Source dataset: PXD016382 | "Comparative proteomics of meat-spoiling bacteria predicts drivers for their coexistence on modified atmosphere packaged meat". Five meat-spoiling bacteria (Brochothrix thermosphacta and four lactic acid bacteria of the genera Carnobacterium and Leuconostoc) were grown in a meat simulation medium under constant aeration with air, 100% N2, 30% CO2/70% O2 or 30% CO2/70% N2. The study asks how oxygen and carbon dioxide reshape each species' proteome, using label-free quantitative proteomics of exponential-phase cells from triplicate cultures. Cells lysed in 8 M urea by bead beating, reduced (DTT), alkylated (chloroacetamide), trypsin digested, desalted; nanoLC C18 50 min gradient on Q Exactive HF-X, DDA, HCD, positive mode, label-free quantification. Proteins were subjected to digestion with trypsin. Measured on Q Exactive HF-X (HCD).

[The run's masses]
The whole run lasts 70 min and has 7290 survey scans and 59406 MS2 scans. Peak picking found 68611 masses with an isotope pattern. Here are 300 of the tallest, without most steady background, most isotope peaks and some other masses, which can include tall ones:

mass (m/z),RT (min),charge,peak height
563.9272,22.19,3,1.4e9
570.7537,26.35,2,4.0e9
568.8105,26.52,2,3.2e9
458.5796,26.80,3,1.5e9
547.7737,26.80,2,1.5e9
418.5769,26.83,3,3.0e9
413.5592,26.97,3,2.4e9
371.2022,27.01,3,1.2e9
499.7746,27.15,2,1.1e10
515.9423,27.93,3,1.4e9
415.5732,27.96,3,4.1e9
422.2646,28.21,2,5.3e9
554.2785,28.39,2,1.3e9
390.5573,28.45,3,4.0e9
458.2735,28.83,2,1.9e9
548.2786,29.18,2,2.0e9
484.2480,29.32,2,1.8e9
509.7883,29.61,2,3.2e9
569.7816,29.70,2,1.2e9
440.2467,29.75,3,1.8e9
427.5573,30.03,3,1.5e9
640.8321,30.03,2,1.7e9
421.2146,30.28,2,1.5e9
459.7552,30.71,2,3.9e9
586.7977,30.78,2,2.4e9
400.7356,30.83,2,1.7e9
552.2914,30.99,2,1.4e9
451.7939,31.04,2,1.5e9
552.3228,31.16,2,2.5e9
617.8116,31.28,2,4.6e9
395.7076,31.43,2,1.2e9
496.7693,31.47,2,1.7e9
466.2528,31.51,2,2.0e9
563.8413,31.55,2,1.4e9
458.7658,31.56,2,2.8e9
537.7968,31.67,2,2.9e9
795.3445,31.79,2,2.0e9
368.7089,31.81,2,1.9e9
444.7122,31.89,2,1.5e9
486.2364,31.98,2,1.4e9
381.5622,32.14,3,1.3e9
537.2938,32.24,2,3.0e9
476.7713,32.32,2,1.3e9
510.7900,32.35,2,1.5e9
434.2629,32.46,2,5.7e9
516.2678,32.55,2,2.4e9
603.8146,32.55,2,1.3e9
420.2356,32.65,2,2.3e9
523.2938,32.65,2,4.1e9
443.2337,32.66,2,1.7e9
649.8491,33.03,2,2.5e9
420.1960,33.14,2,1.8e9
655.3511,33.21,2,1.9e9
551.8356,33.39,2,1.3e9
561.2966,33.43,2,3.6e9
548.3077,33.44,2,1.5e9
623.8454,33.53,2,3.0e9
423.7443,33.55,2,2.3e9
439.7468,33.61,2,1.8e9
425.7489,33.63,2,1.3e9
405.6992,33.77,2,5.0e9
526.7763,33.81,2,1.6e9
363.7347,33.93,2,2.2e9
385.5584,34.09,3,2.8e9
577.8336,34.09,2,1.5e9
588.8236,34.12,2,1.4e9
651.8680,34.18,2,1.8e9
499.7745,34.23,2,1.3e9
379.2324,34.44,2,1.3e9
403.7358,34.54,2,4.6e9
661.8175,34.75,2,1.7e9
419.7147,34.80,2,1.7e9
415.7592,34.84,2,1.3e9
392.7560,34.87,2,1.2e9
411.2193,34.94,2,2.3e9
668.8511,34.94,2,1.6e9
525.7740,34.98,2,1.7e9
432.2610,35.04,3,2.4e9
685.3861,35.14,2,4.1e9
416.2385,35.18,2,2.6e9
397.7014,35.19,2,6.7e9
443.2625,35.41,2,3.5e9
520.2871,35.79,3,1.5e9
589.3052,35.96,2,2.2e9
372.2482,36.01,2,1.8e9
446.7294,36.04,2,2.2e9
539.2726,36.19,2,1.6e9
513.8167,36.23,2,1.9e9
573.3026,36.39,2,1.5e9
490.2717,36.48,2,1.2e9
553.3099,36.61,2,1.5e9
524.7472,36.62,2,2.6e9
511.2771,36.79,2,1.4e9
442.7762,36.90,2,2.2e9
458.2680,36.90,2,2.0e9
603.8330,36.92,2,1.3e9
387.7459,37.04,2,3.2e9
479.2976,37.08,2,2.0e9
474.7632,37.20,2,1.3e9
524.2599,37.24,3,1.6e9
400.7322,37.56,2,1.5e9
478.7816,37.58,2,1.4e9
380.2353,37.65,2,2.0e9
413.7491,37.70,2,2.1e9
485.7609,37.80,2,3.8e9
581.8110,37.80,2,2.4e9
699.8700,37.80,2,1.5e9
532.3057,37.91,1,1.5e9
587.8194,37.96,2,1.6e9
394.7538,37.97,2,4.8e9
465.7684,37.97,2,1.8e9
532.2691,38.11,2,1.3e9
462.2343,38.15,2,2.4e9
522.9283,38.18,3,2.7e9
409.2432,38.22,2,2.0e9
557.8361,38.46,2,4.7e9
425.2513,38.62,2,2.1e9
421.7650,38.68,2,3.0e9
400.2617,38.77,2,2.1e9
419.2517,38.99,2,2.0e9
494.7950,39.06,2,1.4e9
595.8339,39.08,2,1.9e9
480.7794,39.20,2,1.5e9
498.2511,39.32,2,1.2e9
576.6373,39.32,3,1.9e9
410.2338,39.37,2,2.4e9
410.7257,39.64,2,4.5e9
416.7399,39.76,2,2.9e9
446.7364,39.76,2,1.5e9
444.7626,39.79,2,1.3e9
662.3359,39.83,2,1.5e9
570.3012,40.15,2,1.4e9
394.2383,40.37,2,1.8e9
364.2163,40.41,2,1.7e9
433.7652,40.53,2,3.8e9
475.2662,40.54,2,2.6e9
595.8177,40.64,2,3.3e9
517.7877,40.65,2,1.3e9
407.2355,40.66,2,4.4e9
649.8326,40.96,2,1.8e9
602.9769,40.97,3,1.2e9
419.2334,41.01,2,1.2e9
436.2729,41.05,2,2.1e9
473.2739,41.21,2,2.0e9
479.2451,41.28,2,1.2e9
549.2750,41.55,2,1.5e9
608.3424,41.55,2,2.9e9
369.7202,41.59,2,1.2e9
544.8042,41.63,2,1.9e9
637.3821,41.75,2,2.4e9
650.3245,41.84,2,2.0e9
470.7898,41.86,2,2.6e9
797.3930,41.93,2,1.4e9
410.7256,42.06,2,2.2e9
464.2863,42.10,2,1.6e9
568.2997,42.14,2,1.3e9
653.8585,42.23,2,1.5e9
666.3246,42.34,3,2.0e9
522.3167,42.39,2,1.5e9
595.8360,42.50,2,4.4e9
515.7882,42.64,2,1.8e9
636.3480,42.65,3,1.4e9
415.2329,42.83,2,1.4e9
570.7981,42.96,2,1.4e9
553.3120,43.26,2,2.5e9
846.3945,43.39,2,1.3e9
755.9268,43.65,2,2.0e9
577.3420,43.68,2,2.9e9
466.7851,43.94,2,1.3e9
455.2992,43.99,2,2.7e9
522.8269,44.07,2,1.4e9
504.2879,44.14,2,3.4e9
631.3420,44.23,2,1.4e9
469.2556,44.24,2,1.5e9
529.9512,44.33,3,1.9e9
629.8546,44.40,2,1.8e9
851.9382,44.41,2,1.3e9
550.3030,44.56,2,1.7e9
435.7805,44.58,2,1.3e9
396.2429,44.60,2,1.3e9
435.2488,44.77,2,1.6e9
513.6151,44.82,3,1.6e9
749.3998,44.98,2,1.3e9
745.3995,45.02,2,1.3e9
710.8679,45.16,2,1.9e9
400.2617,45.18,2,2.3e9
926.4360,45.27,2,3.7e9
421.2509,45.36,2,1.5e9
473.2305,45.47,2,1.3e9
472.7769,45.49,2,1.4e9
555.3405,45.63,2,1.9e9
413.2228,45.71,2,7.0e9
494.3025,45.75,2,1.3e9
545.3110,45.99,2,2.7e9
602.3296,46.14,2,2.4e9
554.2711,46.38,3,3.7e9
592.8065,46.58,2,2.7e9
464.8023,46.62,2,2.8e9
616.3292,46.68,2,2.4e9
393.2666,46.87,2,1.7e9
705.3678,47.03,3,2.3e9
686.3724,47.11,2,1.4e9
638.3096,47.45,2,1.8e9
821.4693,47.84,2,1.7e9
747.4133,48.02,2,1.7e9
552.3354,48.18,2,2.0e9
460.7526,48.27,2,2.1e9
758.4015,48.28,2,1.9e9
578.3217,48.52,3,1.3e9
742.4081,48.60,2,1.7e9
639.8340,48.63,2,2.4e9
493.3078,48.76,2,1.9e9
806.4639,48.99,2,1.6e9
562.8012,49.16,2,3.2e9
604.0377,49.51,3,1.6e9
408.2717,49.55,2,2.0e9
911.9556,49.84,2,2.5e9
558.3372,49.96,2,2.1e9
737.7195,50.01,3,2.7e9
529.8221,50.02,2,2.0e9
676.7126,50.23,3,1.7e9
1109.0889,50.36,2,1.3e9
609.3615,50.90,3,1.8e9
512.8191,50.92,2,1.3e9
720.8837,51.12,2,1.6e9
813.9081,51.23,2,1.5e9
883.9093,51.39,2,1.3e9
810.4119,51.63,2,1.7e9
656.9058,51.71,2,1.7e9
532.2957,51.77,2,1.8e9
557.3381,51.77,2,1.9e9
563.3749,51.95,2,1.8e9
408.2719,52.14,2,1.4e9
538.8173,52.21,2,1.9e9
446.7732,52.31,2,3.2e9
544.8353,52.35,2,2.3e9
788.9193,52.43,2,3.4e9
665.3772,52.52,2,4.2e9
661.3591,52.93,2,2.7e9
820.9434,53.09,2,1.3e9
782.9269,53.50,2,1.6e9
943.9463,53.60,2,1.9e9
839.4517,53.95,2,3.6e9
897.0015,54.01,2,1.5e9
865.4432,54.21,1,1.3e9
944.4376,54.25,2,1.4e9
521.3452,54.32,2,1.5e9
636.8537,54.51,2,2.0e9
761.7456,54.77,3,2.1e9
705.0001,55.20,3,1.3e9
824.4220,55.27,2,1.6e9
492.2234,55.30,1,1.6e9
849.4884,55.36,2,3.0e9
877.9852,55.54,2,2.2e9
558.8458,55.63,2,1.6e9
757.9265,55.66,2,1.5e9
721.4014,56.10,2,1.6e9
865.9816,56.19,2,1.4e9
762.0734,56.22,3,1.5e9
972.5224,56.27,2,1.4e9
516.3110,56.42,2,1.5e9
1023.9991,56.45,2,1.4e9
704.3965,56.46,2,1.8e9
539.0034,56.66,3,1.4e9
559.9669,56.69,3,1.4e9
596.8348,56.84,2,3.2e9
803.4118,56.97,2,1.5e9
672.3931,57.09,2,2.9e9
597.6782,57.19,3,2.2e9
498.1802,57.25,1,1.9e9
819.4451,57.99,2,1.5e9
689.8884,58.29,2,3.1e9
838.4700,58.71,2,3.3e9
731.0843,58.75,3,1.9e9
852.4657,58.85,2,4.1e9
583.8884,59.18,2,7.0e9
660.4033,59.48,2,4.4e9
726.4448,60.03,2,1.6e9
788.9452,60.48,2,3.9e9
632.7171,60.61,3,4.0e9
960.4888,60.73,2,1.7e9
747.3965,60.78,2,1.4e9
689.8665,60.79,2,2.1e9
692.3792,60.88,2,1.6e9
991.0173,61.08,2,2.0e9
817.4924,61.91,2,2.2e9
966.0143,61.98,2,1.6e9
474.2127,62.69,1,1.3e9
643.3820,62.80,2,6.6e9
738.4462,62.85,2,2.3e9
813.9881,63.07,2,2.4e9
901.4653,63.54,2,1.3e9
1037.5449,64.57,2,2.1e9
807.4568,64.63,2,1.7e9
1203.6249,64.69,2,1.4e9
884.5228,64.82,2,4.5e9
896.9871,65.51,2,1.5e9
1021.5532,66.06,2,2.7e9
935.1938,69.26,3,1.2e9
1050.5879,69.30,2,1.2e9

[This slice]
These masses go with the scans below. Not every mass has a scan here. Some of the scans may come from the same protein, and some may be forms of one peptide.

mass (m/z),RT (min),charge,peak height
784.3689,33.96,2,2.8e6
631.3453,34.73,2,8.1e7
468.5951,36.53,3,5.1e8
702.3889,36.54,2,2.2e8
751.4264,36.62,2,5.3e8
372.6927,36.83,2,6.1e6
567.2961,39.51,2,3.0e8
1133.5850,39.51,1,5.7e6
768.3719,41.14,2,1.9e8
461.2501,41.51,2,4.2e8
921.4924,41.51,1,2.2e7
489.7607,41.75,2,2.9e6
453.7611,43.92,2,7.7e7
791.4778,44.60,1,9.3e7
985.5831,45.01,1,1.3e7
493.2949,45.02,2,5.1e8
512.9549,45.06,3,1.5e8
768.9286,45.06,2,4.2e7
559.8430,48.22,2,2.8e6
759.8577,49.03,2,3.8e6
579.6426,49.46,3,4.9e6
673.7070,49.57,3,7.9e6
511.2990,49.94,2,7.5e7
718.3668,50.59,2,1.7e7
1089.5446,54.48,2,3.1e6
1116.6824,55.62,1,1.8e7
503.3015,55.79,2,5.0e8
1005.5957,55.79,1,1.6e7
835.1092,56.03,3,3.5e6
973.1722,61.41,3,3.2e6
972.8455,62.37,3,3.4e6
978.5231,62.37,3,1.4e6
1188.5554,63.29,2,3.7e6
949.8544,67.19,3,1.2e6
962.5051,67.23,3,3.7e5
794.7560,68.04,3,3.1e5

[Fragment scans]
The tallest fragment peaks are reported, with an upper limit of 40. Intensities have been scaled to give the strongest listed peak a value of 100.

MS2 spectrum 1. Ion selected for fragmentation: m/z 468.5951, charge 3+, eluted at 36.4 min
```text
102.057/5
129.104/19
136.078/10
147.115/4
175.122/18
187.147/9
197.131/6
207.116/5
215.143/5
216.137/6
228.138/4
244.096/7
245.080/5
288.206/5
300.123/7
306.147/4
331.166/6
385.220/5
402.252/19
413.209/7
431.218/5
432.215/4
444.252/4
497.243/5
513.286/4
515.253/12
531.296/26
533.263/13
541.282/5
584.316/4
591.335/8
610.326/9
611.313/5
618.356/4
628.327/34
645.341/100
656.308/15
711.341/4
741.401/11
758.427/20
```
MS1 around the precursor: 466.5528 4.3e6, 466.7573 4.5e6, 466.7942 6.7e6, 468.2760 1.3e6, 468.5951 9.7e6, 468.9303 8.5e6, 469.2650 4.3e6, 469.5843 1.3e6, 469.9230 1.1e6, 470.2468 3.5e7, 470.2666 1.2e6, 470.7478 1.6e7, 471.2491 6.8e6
Peaks accounted for:
102.057	E immonium
175.122	y1
187.147	int(TL-CO)
197.131	int(TL-H2O)
215.143	int(TL)
216.137	b2
228.138	int(IN)
244.096	int(NE)
288.206	y2
331.166	b3
402.252	y3
431.218	int(DTTL)
432.215	b4
513.286	y4-H2O
515.253	b5-H2O
531.296	y4
533.263	b5
645.341	y5
741.401	y6-NH3
758.427	y6
Possible peptides: {"SKDTTLINENIR": "99%"}
From: Translation initiation factor IF-3 (infC, A0A291KE11)

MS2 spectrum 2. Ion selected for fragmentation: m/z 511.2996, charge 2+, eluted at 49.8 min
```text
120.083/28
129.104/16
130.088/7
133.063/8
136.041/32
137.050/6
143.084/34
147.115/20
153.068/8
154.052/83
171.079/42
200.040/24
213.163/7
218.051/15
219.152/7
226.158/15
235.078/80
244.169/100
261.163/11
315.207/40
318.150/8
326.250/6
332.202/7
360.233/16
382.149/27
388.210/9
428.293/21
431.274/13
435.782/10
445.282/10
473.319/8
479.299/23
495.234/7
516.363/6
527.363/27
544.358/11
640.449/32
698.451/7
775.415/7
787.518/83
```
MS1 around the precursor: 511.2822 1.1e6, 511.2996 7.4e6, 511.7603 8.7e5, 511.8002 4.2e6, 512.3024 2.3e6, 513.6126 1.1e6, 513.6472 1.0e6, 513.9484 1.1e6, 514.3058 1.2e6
Peaks accounted for:
120.083	F immonium
129.104	y1-H2O
130.088	y1-NH3
147.115	y1
171.079	b2-CH4SO
213.163	int(LV)
226.158	y2-H2O
235.078	b2
244.169	y2
261.163	int(FL)
315.207	y3
318.150	b3-CH4SO
326.250	int(LVL)
360.233	int(FLV)
382.149	b3
428.293	y4
473.319	int(FLVL)
479.299	precursor-CH4SO²⁺
495.234	b4
527.363	y5
640.449	y6
787.518	y7
Possible peptides: {"SM(+15.99)FLVLAPK": "99%"}
From: Translation initiation factor IF-3 (infC, A0A291KE11)

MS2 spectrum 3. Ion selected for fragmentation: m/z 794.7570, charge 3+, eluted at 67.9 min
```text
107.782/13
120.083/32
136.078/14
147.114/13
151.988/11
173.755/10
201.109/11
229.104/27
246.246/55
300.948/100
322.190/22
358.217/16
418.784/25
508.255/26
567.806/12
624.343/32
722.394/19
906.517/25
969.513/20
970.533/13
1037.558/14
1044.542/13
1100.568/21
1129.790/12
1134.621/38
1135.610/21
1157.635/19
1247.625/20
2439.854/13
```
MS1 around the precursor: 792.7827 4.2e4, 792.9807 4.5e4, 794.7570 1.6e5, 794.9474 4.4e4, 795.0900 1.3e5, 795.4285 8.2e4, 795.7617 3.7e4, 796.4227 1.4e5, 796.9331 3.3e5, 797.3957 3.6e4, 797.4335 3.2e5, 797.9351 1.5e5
Peaks accounted for:
120.083	F immonium
136.078	Y immonium
322.190	y2
508.255	y4
567.806	y10²⁺
722.394	y6
906.517	y8
969.513	b9
1037.558	y9
1100.568	b10
1134.621	y10
1247.625	b11
Possible peptides: {"ASVYGHLQIMFPMIATLGEFR via the M+1 peak": "90%"}
From: Phosphoenolpyruvate-protein phosphotransferase (ptsI, A0A2X0QXN3)

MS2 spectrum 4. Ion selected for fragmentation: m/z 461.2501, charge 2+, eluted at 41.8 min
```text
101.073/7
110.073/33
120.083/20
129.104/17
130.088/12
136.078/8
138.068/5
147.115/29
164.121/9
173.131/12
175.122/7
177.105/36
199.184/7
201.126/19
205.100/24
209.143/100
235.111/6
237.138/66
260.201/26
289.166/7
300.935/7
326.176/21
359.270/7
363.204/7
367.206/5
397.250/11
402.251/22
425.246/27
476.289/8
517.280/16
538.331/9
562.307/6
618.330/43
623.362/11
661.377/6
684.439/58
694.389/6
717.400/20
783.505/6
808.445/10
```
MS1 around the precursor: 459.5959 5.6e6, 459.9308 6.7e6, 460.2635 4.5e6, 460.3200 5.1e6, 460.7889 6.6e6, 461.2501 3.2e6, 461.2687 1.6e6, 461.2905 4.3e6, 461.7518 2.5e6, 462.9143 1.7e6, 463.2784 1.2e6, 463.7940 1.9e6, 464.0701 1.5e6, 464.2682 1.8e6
Peaks accounted for:
120.083	F immonium
175.122	y1
177.105	a2
205.100	b2
289.166	y3
402.251	y4
517.280	y5
618.330	y6
717.400	y7
Possible peptides: {"GFVTDIGGR": "99%"}
From: Phosphoenolpyruvate-protein phosphotransferase (ptsI, A0A2X0QXN3)

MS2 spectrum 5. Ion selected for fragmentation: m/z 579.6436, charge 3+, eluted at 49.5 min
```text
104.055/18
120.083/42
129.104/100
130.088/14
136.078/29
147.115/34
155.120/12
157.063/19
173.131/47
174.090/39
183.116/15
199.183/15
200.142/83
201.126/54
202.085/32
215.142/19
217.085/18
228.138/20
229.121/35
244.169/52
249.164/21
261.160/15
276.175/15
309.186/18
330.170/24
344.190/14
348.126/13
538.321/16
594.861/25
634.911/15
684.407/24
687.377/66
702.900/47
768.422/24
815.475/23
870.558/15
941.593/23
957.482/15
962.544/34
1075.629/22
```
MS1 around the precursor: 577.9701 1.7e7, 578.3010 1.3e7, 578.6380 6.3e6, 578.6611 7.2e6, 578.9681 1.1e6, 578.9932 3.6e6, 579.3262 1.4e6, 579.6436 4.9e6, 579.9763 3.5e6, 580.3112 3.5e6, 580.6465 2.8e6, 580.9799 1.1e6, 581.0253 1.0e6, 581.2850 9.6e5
Peaks accounted for:
104.055	M immonium
120.083	F immonium
129.104	y1-H2O
130.088	y1-NH3
147.115	y1
174.090	a2
202.085	b2
261.160	y2
330.170	int(SEI)
344.190	y6²⁺
348.126	int(MSE)
538.321	y9²⁺
594.861	y10²⁺
687.377	y6
702.900	y12²⁺
768.422	y13²⁺
815.475	y7
962.544	y8
1075.629	y9
Possible peptides: {"NSMSEIIFKPESLNK": "99%"}
From: Cell division protein DivIB (divIB, A0A1D2KPT4)

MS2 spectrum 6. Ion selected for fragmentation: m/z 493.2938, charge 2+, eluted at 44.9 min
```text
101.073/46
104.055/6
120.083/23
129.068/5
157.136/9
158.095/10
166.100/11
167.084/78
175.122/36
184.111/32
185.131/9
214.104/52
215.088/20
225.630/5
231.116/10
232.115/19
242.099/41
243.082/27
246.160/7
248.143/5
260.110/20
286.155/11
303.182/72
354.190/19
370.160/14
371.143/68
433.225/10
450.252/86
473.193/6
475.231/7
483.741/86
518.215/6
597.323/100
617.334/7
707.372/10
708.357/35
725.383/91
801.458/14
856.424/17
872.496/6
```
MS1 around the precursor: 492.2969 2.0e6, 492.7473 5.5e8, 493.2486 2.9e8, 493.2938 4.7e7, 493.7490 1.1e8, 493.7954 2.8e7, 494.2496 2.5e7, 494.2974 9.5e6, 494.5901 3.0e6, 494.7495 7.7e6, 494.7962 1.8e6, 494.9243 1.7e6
Peaks accounted for:
157.136	a2
158.095	y1-NH3
175.122	y1
185.131	b2
286.155	y2-H2O
617.334	y5
801.458	y7
872.496	y8
Possible peptides: {"IAALELAER": "90%"}
From: Translation initiation factor IF-3 (infC, A0A291KE11)
Probable co-eluting peptide: QMQFFGAR, 2+, precursor 492.75. Ions: y2 246.160, b2 260.110, y3 303.182, y4 450.252, y5 597.323, y6 725.383, y7 856.424

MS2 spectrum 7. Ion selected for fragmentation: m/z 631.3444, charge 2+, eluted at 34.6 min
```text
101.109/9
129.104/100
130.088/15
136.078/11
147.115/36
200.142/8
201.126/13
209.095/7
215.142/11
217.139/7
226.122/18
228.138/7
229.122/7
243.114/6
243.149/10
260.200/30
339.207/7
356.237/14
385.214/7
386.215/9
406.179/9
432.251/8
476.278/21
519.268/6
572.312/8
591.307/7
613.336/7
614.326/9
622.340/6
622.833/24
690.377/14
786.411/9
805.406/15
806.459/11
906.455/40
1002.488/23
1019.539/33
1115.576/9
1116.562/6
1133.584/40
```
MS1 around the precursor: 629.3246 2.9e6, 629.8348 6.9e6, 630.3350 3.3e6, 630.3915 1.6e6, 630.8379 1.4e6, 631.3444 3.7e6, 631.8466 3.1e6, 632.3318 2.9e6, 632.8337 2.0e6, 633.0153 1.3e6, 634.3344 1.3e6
Peaks accounted for:
101.109	a1
129.104	y1-H2O
130.088	y1-NH3
147.115	y1
200.142	int(NI-CO)
215.142	int(IT)
226.122	b2-NH3
228.138	int(NI)
243.149	b2
260.200	y2
339.207	b3-NH3
356.237	b3
476.278	y4
572.312	b5
591.307	y5
622.340	precursor-H2O²⁺
622.833	precursor-NH3²⁺
690.377	y6
786.411	b7
805.406	y7
906.455	y8
1002.488	b9
1019.539	y9
1115.576	b10
1116.562	y10-NH3
1133.584	y10
Possible peptides: {"KNITDVDSEIK": "99%"}
From: Phosphoenolpyruvate-protein phosphotransferase (ptsI, A0A2X0QXN3)

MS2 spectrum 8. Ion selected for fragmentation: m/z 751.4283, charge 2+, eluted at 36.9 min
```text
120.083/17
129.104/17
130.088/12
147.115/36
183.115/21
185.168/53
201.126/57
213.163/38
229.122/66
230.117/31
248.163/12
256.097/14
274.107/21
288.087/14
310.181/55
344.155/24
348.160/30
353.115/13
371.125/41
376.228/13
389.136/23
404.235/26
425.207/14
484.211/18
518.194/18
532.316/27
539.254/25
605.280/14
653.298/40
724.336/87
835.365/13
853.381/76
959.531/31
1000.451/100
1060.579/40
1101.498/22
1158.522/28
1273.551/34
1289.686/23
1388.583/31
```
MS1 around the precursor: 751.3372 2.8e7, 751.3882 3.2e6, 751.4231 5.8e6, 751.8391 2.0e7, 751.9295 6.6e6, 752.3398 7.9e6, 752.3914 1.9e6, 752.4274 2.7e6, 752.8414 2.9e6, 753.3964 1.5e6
Peaks accounted for:
129.104	y1-H2O
130.088	y1-NH3
147.115	y1
185.168	a2
213.163	b2
248.163	y2
376.228	y3
532.316	y5
959.531	y9
1060.579	y10
1289.686	y12
Possible peptides: {"VITQTGEQLGVQTK": "90%"}
From: Translation initiation factor IF-3 (infC, A0A291KE11)
Probable co-eluting peptide: IDDGTFEANNDYK, 2+, precursor 751.34. Ions: b2 229.122, y2 310.181, y3 425.207, y4 539.254, y5 653.298, y6 724.336, y7 853.381, y8 1000.451, y9 1101.498, y10 1158.522, y11 1273.551, y12 1388.583

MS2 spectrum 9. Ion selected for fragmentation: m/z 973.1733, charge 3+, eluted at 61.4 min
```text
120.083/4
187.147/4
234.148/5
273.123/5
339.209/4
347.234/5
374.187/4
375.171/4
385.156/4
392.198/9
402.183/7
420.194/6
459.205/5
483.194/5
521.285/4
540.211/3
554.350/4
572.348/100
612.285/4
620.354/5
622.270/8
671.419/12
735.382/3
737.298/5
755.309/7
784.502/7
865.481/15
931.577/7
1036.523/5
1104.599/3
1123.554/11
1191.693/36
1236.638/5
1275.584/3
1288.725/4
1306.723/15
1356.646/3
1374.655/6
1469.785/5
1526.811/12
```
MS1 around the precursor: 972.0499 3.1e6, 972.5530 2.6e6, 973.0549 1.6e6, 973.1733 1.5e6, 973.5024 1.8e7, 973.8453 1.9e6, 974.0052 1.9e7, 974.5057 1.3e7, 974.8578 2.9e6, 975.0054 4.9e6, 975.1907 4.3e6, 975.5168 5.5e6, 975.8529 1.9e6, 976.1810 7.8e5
Peaks accounted for:
554.350	b5
1036.523	y10
1123.554	y11
1236.638	y12
Possible peptides: {"EVLLVANIGSPGDMEGVISN(+0.98)GAEGVGLYR": "30%"}
From: Phosphoenolpyruvate-protein phosphotransferase (ptsI, A0A2X0QXN3), if the peptide is right

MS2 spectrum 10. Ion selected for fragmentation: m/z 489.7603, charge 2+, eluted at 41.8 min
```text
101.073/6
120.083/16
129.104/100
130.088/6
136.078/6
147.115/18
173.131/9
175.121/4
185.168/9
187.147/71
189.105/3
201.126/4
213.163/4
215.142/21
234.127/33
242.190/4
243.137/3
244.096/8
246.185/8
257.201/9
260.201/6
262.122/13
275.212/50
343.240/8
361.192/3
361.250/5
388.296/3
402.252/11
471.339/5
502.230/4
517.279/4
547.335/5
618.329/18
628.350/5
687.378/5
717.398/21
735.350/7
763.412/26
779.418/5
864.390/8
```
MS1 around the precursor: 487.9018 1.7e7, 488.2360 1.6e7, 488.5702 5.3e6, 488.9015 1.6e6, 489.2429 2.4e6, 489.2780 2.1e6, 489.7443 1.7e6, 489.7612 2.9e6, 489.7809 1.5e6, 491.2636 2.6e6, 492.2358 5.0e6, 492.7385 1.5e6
Against scan 4, the neutral mass is about 57.02 Da heavier. The peaks in common include scan 4's y1, y4, y5, y6 and y7. Moved by the same mass: scan 4's b2 to 262.122.
Peaks accounted for:
120.083	F immonium
175.121	y1
234.127	a2
262.122	b2
361.192	b3
402.252	y4
517.279	y5
618.329	y6
717.398	y7
Possible peptides: {"(+57.02)-GFVTDIGGR": "65%"}
From: Phosphoenolpyruvate-protein phosphotransferase (ptsI, A0A2X0QXN3), if the peptide is right

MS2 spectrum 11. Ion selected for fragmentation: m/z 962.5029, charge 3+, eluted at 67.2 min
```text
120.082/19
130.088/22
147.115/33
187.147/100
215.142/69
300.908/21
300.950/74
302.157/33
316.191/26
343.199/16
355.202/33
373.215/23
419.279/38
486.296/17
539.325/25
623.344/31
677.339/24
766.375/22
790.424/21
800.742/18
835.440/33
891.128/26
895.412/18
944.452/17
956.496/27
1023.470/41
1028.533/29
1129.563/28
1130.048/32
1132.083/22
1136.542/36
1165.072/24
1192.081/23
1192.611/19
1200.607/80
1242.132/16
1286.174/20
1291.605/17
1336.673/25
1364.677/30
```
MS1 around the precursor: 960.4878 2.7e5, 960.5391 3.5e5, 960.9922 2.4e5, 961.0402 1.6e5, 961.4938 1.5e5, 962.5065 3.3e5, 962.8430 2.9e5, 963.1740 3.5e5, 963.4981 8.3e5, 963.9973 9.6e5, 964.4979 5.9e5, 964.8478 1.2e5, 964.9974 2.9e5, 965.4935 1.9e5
Peaks accounted for:
120.082	F immonium
130.088	y1-NH3
147.115	y1
187.147	a2
215.142	b2
316.191	b3
355.202	b4-H2O
373.215	b4
486.296	b5
539.325	b6-H2O
623.344	y5
835.440	y7
891.128	y26³⁺
956.496	precursor-H2O³⁺
1028.533	y19²⁺
1129.563	y21²⁺
1165.072	y22²⁺
1192.081	y23-NH3²⁺
1200.607	y23²⁺
Possible peptides: {"TLTGIAASDGIAVGPAYLLVEPDLSFEK with a calcium ion in place of two protons (+37.947 Da); the site is not settled": "40%"}
From: Phosphoenolpyruvate-protein phosphotransferase (ptsI, A0A2X0QXN3), if the peptide is right

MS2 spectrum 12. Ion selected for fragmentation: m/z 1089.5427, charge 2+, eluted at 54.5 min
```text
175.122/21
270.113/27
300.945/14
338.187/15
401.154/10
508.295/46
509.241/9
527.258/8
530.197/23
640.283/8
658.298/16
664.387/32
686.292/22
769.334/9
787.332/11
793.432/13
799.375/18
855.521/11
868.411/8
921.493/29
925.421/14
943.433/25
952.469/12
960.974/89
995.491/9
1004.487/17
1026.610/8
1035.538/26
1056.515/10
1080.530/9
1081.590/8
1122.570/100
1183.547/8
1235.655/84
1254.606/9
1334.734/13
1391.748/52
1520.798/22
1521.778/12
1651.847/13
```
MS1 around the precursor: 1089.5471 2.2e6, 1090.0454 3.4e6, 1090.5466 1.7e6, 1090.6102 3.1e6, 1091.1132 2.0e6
Peaks accounted for:
175.122	y1
270.113	int(PGD)
338.187	y2
401.154	int(PGDM)
508.295	y4
509.241	b6-H2O
527.258	b6
530.197	int(PGDME)
640.283	b7-H2O
658.298	b7
664.387	y6
769.334	b8-H2O
793.432	y7
921.493	y9
925.421	b10-H2O
943.433	b10
952.469	y19-NH3²⁺
960.974	y19²⁺
995.491	y20-H2O²⁺
1004.487	y20²⁺
1035.538	y10
1056.515	b11
1080.530	precursor-H2O²⁺
1122.570	y11
1235.655	y12
1334.734	y13
1391.748	y14
1520.798	y15
1651.847	y16
Possible peptides: {"IGSPGDMEGVISNGAEGVGLYR": "99%"}
From: Phosphoenolpyruvate-protein phosphotransferase (ptsI, A0A2X0QXN3)

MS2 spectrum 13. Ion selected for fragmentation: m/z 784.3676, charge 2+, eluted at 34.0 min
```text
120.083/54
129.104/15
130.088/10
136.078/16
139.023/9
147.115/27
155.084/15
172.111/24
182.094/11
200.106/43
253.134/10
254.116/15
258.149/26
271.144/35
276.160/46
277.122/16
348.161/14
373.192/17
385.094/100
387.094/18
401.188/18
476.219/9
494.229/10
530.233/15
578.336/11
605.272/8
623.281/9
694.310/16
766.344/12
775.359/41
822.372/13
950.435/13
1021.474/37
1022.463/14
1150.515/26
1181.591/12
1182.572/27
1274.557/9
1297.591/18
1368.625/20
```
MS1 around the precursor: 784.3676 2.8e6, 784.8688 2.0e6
Peaks accounted for:
120.083	F immonium
129.104	y1-H2O
130.088	y1-NH3
147.115	y1
172.111	a2
182.094	b2-H2O
200.106	b2
253.134	b3-H2O
254.116	b3-NH3
258.149	y2-H2O
271.144	b3
276.160	y2
277.122	int(FE)
348.161	int(AFE)
401.188	b4-NH3
476.219	y3-H2O
494.229	y3
530.233	b5-NH3
623.281	y4
694.310	y5
775.359	precursor-H2O²⁺
822.372	y6
950.435	y7
1021.474	y8
1150.515	y9
1274.557	b11-H2O
1297.591	y10
1368.625	y11
Possible peptides: {"QAAFEAQQAEW(+31.99)EK": "90%"}
From: Phosphoenolpyruvate-protein phosphotransferase (ptsI, A0A2X0QXN3)

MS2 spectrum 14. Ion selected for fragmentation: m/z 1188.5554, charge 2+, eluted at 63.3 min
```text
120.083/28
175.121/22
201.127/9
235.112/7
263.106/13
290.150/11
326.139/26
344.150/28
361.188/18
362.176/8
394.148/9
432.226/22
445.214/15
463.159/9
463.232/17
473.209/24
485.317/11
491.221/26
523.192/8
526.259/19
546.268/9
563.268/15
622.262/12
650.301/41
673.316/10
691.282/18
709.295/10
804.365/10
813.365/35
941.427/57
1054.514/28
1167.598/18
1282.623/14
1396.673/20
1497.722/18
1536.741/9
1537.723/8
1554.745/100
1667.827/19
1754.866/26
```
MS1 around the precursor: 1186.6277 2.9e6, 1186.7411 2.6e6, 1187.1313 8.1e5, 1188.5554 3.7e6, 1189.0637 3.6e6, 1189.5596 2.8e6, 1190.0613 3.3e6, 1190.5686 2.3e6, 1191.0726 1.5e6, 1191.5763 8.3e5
Peaks accounted for:
120.083	F immonium
175.121	y1
201.127	a2
235.112	int(DF-CO)
263.106	int(DF)
290.150	y2
326.139	b3-H2O
344.150	b3
361.188	y3
362.176	int(VDF)
394.148	int(DFM)
432.226	y4
473.209	b4-H2O
491.221	b4
563.268	y5
622.262	b5
650.301	y6
691.282	b6-H2O
709.295	b6
804.365	b7-H2O
813.365	y7
941.427	y8
1054.514	y9
1167.598	y10
1282.623	y11
1396.673	y12
1497.722	y13
1536.741	y14-H2O
1537.723	y14-NH3
1554.745	y14
1667.827	y15
1754.866	y16
Possible peptides: {"EVDFMSIGTNDLIQYSMAADR": "90%"}
From: Phosphoenolpyruvate-protein phosphotransferase (ptsI, A0A2X0QXN3)

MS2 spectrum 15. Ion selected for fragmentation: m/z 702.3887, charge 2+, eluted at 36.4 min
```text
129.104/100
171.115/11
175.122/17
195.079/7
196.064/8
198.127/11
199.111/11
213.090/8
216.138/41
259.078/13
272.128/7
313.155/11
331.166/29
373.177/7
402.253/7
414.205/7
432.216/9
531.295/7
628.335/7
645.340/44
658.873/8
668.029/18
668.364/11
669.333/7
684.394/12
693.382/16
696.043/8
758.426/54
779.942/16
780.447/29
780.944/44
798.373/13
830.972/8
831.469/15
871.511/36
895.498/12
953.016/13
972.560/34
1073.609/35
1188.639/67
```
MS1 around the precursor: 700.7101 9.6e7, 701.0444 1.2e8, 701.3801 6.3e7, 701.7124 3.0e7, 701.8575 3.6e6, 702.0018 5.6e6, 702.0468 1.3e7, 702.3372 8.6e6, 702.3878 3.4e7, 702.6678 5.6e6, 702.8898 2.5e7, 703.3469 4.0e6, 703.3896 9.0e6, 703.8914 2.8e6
The same neutral mass as scan 1, in a different charge state and at about the same time. The peaks in common include that scan's b2, b3, b4, y1, y3, y4, y5 and y6.
Peaks accounted for:
175.122	y1
198.127	b2-H2O
199.111	b2-NH3
216.138	b2
313.155	b3-H2O
331.166	b3
402.253	y3
414.205	b4-H2O
432.216	b4
531.295	y4
628.335	b6-H2O
645.340	y5
658.873	y11²⁺
693.382	precursor-H2O²⁺
758.426	y6
871.511	y7
972.560	y8
1073.609	y9
1188.639	y10
Possible peptides: {"SKDTTLINENIR": "99%"}
From: Translation initiation factor IF-3 (infC, A0A291KE11)

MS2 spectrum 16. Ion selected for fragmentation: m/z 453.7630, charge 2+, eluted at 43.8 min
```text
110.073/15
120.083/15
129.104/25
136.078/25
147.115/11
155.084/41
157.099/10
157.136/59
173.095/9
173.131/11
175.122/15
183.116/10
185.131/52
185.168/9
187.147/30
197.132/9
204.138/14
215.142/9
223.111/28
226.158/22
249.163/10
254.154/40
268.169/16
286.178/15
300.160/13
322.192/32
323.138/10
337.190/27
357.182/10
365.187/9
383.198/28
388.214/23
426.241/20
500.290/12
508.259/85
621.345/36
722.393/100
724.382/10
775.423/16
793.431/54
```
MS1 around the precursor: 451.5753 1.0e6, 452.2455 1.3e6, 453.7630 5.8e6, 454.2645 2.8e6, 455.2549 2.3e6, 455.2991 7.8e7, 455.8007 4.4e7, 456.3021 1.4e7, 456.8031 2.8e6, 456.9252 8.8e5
Peaks accounted for:
120.083	F immonium
155.084	int(AT-H2O)
157.136	a2
173.095	int(AT)
175.122	y1
185.131	b2
187.147	int(TL-CO)
197.132	int(TL-H2O)
215.142	int(TL)
268.169	b3-H2O
286.178	b3
300.160	int(LGE)
322.192	y2
388.214	y7-H2O²⁺
508.259	y4
621.345	y5
722.393	y6
775.423	y7-H2O
793.431	y7
Possible peptides: {"IATLGEFR": "99%"}
From: Phosphoenolpyruvate-protein phosphotransferase (ptsI, A0A2X0QXN3)

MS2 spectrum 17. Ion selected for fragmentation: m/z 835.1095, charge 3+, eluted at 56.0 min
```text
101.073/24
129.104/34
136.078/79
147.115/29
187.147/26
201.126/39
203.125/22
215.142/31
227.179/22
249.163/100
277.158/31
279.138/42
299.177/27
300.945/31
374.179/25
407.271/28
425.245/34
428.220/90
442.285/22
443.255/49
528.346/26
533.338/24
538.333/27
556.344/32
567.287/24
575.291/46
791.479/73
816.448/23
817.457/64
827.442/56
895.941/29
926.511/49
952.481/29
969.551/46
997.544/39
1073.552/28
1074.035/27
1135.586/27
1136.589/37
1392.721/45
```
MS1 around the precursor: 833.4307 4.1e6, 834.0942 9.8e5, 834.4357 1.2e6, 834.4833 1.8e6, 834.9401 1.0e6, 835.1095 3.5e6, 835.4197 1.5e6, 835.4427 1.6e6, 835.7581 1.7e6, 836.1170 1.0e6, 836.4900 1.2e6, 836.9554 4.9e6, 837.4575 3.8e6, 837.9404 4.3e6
Peaks accounted for: no ion series assigned
Possible peptides: unknown

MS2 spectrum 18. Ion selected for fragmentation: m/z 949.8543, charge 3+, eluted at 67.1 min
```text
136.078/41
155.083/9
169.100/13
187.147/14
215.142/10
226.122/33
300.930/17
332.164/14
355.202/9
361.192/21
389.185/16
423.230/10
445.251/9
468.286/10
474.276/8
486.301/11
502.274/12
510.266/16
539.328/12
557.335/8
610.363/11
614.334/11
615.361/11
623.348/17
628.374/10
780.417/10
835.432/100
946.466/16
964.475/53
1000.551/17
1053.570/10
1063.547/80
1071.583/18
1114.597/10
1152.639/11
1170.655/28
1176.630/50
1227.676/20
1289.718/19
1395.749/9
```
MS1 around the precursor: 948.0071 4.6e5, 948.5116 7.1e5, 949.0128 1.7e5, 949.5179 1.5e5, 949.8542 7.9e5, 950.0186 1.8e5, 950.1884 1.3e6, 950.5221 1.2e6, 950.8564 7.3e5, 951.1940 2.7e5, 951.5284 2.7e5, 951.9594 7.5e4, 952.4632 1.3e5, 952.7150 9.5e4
Peaks accounted for:
136.078	Y immonium
155.083	int(GP)
169.100	int(PA)
187.147	a2
215.142	b2
226.122	int(GPA)
332.164	int(PAY)
355.202	b4-H2O
389.185	int(GPAY)
423.230	y3
445.251	int(PAYL)
468.286	b5-H2O
486.301	b5
510.266	y4
539.328	b6-H2O
557.335	b6
610.363	b7-H2O
623.348	y5
628.374	b7
835.432	y7
946.466	y8-H2O
964.475	y8
1000.551	y19-H2O²⁺
1053.570	b12-H2O
1063.547	y9
1071.583	b12
1152.639	b13-H2O
1170.655	b13
1176.630	y10
1227.676	b14
1289.718	y11
Possible peptides: {"TLTGIAASDGIAVGPAYLLVEPDLSFEK": "99%"}
From: Phosphoenolpyruvate-protein phosphotransferase (ptsI, A0A2X0QXN3)

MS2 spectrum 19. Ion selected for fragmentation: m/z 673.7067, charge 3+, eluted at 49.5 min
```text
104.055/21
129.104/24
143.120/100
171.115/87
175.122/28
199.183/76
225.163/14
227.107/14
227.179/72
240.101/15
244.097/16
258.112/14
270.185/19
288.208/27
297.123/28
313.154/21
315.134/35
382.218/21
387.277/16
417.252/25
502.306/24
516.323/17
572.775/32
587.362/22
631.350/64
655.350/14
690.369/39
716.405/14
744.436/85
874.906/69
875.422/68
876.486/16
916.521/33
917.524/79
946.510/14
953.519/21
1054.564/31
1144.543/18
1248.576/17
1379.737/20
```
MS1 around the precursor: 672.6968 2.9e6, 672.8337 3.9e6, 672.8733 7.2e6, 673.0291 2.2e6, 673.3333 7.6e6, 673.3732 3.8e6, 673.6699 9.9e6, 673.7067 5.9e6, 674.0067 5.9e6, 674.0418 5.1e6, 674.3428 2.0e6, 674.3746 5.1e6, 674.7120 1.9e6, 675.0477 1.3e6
Peaks accounted for:
129.104	y1-H2O
199.183	a2
227.179	b2
655.350	y5
690.369	y12²⁺
953.519	y8
1054.564	y9
1379.737	y12
Possible peptides: {"LLVAQDPEVTGQIEEHIK": "90%"}
From: Phosphoenolpyruvate-protein phosphotransferase (ptsI, A0A2X0QXN3)

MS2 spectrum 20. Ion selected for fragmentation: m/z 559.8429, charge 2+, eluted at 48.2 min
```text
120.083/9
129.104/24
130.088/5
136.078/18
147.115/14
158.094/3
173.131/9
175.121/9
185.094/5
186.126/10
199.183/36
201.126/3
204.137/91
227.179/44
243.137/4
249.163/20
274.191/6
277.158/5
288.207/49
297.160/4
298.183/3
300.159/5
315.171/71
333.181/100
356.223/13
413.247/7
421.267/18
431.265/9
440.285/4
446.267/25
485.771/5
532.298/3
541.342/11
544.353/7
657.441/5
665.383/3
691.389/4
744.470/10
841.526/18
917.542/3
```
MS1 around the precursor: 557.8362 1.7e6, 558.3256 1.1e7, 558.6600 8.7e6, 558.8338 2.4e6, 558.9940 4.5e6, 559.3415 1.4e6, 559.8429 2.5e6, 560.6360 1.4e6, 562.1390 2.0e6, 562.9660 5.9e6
Peaks accounted for:
129.104	y1-H2O
130.088	y1-NH3
136.078	Y immonium
147.115	y1
249.163	a2
277.158	b2
421.267	y8²⁺
431.265	y4
544.353	y5
657.441	y6
744.470	y7
841.526	y8
Possible peptides: {"IYPSIIGQVK via the M+1 peak": "99%"}
From: Cell division protein DivIB (divIB, A0A1D2KPT4)

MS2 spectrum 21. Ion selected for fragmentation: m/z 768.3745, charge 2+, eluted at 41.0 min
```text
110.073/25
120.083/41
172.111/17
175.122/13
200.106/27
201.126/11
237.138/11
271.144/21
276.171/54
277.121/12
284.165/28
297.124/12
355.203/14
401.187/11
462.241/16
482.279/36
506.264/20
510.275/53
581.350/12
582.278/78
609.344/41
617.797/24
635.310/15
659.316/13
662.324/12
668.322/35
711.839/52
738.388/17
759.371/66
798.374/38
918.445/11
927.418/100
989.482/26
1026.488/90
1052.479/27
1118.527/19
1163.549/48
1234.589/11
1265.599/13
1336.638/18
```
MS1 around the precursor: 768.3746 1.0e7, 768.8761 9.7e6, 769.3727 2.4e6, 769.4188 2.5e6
Against scan 13, this peptide measures about 31.99 Da lighter. Recurring here: scan 13's b2 and b3. Shifted by that mass: scan 13's y3 to 462.241, y5 to 662.324, y7 to 918.445, y8 to 989.482, y9 to 1118.527.
Peaks accounted for:
120.083	F immonium
172.111	a2
200.106	b2
271.144	b3
401.187	b4-NH3
462.241	y3
662.324	y5
759.371	precursor-H2O²⁺
918.445	y7
989.482	y8
1118.527	y9
1265.599	y10
1336.638	y11
Possible peptides: {"QAAFEAQQAEWEK": "99%"}
From: Phosphoenolpyruvate-protein phosphotransferase (ptsI, A0A2X0QXN3)

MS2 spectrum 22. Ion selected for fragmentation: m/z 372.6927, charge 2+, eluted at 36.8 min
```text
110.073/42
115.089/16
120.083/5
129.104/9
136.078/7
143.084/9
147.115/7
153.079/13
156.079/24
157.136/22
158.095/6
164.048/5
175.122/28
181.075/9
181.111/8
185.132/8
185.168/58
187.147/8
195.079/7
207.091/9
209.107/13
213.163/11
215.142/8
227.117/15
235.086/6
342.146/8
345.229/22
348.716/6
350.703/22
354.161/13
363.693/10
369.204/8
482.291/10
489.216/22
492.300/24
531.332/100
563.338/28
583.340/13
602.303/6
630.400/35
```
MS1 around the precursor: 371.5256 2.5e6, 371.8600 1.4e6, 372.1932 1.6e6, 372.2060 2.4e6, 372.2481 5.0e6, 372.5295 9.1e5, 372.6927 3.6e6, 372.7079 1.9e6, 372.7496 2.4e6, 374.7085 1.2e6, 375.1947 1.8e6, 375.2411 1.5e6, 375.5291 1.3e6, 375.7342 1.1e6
Peaks accounted for:
110.073	H immonium
115.089	a2
120.083	F immonium
143.084	b2
156.079	y1
209.107	y2-H2O
227.117	y2
342.146	y3
489.216	y4
602.303	y5
Possible peptides: {"AAIFDAH": "99%"}
From: Phosphoenolpyruvate-protein phosphotransferase (ptsI, A0A2X0QXN3)

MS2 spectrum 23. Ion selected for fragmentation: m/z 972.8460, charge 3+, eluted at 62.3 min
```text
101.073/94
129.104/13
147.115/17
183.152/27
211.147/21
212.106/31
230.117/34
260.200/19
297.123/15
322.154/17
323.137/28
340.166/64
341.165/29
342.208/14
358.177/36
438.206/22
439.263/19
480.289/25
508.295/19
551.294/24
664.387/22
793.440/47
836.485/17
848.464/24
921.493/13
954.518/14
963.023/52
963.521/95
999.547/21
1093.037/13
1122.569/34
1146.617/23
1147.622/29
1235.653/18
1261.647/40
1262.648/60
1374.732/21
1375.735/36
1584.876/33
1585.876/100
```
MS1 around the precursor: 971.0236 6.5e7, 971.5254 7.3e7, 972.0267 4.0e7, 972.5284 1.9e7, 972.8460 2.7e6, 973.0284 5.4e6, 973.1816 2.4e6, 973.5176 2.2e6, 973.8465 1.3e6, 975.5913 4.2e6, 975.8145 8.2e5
Relative to scan 12, this peptide measures about 738.45 Da heavier. Recurring here: that scan's y4, y6, y9, y11 and y12.
Peaks accounted for:
342.208	b3
508.295	y4
664.387	y6
921.493	y9
1122.569	y11
1235.653	y12
1374.732	y14-NH3
Possible peptides: {"EVLLVANIGSPGDMEGVISNGAEGVGLYR": "60%"}
From: Phosphoenolpyruvate-protein phosphotransferase (ptsI, A0A2X0QXN3), if the peptide is right

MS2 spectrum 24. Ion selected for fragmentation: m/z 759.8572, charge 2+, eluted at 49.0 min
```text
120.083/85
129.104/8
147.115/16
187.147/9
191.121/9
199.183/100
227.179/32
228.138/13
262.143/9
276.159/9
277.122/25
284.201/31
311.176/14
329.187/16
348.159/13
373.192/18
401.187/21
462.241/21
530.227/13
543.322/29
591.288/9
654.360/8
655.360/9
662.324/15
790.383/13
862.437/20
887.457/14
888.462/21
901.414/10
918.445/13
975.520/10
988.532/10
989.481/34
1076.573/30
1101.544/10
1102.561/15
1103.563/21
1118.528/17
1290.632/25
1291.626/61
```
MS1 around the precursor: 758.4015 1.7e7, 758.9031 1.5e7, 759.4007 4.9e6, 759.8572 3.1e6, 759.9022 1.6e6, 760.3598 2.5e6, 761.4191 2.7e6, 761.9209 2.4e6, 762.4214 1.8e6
Relative to scan 21, this peptide measures about 17.03 Da lighter. Shared peaks include scan 21's y3, y5, y7, y8 and y9.
Peaks accounted for:
120.083	F immonium
129.104	y1-H2O
147.115	y1
276.159	y2
348.159	int(AFE)
373.192	a4
401.187	b4
462.241	y3
530.227	b5
591.288	y4
662.324	y5
790.383	y6
901.414	y7-NH3
918.445	y7
989.481	y8
1118.528	y9
Possible peptides: {"(-17.03)-QAAFEAQQAEWEK": "99%"}
From: Phosphoenolpyruvate-protein phosphotransferase (ptsI, A0A2X0QXN3)
Probable co-eluting peptide: LNTITITDAETAVR, 2+, precursor 759.43. Ions: b2 228.138, b3 329.187, b5 543.322, y8 862.437, y9 975.520, y10 1076.573

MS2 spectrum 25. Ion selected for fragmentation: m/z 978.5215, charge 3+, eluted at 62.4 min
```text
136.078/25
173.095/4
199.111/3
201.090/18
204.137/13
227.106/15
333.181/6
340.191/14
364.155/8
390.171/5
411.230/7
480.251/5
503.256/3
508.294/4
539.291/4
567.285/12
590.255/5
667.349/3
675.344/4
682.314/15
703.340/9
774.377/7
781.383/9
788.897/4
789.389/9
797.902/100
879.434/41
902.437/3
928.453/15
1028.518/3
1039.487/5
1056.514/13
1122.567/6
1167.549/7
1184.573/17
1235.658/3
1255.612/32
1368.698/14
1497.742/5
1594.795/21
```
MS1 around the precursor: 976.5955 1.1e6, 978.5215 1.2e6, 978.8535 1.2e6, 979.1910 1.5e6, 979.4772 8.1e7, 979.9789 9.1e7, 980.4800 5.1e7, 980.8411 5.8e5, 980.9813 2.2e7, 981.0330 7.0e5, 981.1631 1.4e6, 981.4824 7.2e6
Peaks accounted for:
136.078	Y immonium
508.294	y4
1122.567	y11
1235.658	y12
Possible peptides: {"EVLLVANIGSPGDM(+15.99)EGVISNGAEGVGLYR via the M+1 peak": "25%", "EVLLVANIGSP(+15.99)GDMEGVISNGAEGVGLYR via the M+1 peak": "5%"}
From: Phosphoenolpyruvate-protein phosphotransferase (ptsI, A0A2X0QXN3), if the peptide is right

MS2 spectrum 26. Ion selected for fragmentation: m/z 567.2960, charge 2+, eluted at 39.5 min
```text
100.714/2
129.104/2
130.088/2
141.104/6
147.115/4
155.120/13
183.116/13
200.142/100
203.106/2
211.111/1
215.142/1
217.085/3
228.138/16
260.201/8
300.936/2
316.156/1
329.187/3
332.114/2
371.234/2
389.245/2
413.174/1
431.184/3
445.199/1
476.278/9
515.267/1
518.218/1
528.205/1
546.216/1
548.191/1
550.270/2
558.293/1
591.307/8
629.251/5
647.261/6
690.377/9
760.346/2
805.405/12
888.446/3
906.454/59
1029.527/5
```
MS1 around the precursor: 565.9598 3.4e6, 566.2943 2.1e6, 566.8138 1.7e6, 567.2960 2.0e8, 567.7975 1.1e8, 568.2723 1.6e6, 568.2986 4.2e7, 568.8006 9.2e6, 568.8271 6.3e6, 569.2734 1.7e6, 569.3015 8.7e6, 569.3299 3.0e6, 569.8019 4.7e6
Compared with scan 7, this peptide measures about 128.10 Da lighter. Shared peaks include scan 7's y1, y2, y4, y5, y6, y7 and y8. Moved by the same mass: scan 7's b3 to 228.138 (b2 here).
Peaks accounted for:
129.104	y1-H2O
130.088	y1-NH3
147.115	y1
200.142	a2
211.111	b2-NH3
215.142	int(IT)
217.085	int(TD)
228.138	b2
260.201	y2
316.156	int(TDV)
329.187	b3
332.114	int(DSE)
371.234	y3-H2O
389.245	y3
431.184	int(TDVD)
445.199	int(DSEI)
476.278	y4
558.293	precursor-H2O²⁺
591.307	y5
690.377	y6
805.405	y7
888.446	y8-H2O
906.454	y8
Possible peptides: {"NITDVDSEIK": "99%"}
From: Phosphoenolpyruvate-protein phosphotransferase (ptsI, A0A2X0QXN3)

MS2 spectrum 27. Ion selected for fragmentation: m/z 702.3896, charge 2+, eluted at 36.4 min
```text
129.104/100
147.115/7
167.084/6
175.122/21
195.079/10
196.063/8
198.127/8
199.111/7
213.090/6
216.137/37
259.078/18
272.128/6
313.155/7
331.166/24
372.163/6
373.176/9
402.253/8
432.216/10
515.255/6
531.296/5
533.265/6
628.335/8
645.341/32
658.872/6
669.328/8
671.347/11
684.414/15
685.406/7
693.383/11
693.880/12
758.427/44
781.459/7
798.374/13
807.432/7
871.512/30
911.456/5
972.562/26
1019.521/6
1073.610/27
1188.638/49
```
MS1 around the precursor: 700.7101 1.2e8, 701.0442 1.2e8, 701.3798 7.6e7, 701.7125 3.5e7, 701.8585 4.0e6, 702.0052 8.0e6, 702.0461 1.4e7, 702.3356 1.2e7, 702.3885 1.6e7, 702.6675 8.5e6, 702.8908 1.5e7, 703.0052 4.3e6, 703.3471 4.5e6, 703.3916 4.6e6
The same neutral mass as scan 1, in a different charge state and at about the same time. Recurring here: that scan's b3, b4, b5, y1, y3, y4, y5 and y6.
Peaks accounted for:
175.122	y1
198.127	b2-H2O
199.111	b2-NH3
216.137	b2
313.155	b3-H2O
331.166	b3
402.253	y3
432.216	b4
515.255	b5-H2O
531.296	y4
533.265	b5
628.335	b6-H2O
645.341	y5
658.872	y11²⁺
693.383	precursor-H2O²⁺
693.880	precursor-NH3²⁺
758.427	y6
871.512	y7
972.562	y8
1073.610	y9
1188.638	y10
Possible peptides: {"SKDTTLINENIR": "99%"}
From: Translation initiation factor IF-3 (infC, A0A291KE11)

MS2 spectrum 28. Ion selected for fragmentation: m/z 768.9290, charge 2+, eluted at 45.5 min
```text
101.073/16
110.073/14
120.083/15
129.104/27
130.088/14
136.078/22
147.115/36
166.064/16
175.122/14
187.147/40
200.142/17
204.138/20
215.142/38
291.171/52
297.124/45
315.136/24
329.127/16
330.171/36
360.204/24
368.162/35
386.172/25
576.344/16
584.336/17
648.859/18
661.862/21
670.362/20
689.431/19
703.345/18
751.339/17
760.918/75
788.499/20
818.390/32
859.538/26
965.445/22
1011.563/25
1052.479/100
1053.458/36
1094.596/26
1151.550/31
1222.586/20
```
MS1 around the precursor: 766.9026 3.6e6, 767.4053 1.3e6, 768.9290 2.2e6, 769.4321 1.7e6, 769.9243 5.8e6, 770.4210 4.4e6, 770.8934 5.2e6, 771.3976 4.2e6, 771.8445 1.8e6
Peaks accounted for:
129.104	y1-H2O
130.088	y1-NH3
136.078	Y immonium
147.115	y1
187.147	a2
215.142	b2
330.171	b3
661.862	y12²⁺
1094.596	y10
Possible peptides: {"TLDIGGDKNLSYLK": "90%"}
From: Phosphoenolpyruvate-protein phosphotransferase (ptsI, A0A2X0QXN3)

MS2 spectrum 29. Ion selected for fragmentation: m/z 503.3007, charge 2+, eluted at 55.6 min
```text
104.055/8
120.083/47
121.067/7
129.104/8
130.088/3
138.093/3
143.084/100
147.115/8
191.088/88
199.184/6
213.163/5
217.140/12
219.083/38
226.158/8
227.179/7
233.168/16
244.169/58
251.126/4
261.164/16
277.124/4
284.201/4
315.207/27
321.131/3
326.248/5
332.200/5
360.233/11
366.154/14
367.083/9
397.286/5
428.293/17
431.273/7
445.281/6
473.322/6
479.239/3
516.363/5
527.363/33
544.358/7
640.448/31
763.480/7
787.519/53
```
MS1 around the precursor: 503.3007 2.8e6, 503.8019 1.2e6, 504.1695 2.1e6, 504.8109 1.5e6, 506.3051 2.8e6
Against scan 2, the neutral mass is about 16.00 Da lighter. Shared peaks include that scan's y1, y2, y3, y4, y5, y6 and y7. Shifted by that mass: scan 2's b2 to 219.083, b3 to 366.154, b4 to 479.239.
Peaks accounted for:
104.055	M immonium
120.083	F immonium
129.104	y1-H2O
130.088	y1-NH3
147.115	y1
191.088	a2
213.163	int(LV)
219.083	b2
226.158	y2-H2O
233.168	int(FL-CO)
244.169	y2
261.164	int(FL)
284.201	int(VLA)
315.207	y3
326.248	int(LVL)
360.233	int(FLV)
366.154	b3
397.286	int(LVLA)
428.293	y4
473.322	int(FLVL)
479.239	b4
527.363	y5
640.448	y6
787.519	y7
Possible peptides: {"SMFLVLAPK": "99%"}
From: Translation initiation factor IF-3 (infC, A0A291KE11)

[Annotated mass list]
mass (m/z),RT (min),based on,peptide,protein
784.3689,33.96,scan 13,QAAFEAQQAEW(+31.99)EK,ptsI
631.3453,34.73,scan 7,KNITDVDSEIK,ptsI
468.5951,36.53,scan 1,SKDTTLINENIR,infC
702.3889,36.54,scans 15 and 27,SKDTTLINENIR,infC
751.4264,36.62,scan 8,VITQTGEQLGVQTK,infC
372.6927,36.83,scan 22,AAIFDAH,ptsI
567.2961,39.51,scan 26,NITDVDSEIK,ptsI
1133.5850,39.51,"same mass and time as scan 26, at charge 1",NITDVDSEIK,ptsI
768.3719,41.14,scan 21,QAAFEAQQAEWEK,ptsI
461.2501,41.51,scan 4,GFVTDIGGR,ptsI
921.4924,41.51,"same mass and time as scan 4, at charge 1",GFVTDIGGR,ptsI
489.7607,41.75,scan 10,(+57.02)-GFVTDIGGR (uncertain),"ptsI, if the peptide is right"
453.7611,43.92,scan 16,IATLGEFR,ptsI
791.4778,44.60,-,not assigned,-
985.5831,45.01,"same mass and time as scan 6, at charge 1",IAALELAER,infC
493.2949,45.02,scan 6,IAALELAER,infC
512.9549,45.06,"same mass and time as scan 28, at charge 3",TLDIGGDKNLSYLK,ptsI
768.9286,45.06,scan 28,TLDIGGDKNLSYLK,ptsI
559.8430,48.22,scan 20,IYPSIIGQVK via the M+1 peak,divIB
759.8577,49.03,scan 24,(-17.03)-QAAFEAQQAEWEK,ptsI
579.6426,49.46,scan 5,NSMSEIIFKPESLNK,divIB
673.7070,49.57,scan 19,LLVAQDPEVTGQIEEHIK,ptsI
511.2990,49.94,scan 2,SM(+15.99)FLVLAPK,infC
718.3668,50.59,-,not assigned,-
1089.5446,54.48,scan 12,IGSPGDMEGVISNGAEGVGLYR,ptsI
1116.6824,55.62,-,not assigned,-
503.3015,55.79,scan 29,SMFLVLAPK,infC
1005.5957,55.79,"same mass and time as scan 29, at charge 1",SMFLVLAPK,infC
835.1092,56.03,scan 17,not assigned,-
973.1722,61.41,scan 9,EVLLVANIGSPGDMEGVISN(+0.98)GAEGVGLYR (only a guess),"ptsI, if the peptide is right"
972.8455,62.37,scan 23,EVLLVANIGSPGDMEGVISNGAEGVGLYR (uncertain),"ptsI, if the peptide is right"
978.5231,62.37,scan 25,EVLLVANIGSPGDM(+15.99)EGVISNGAEGVGLYR via the M+1 peak (only a guess),"ptsI, if the peptide is right"
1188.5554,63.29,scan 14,EVDFMSIGTNDLIQYSMAADR,ptsI
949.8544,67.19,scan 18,TLTGIAASDGIAVGPAYLLVEPDLSFEK,ptsI
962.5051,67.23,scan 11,"TLTGIAASDGIAVGPAYLLVEPDLSFEK plus a calcium ion in place of two protons (+37.947 Da), site not determined (only a guess)","ptsI, if the peptide is right"
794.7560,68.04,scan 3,ASVYGHLQIMFPMIATLGEFR via the M+1 peak,ptsI

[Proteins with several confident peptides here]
- Scans 1, 2, 6, 8, 15, 27 and 29: 4 peptides of Translation initiation factor IF-3 (infC, A0A291KE11). These scans cover residues 25-36, 42-64 and 184-192 of its 194 residues.
- Scans 3, 4, 7, 12, 13, 14, 16, 18, 19, 21, 22, 24, 26 and 28: 12 peptides of Phosphoenolpyruvate-protein phosphotransferase (ptsI, A0A2X0QXN3). These scans cover residues 5-43, 72-96, 179-187, 244-256, 276-297, 335-348, 382-402 and 447-467 of its 572 residues. Scans 9, 10, 11, 23 and 25 may belong here too.
- Scans 5 and 20: 2 peptides of Cell division protein DivIB (divIB, A0A1D2KPT4). These scans cover residues 184-198 and 224-233 of its 264 residues.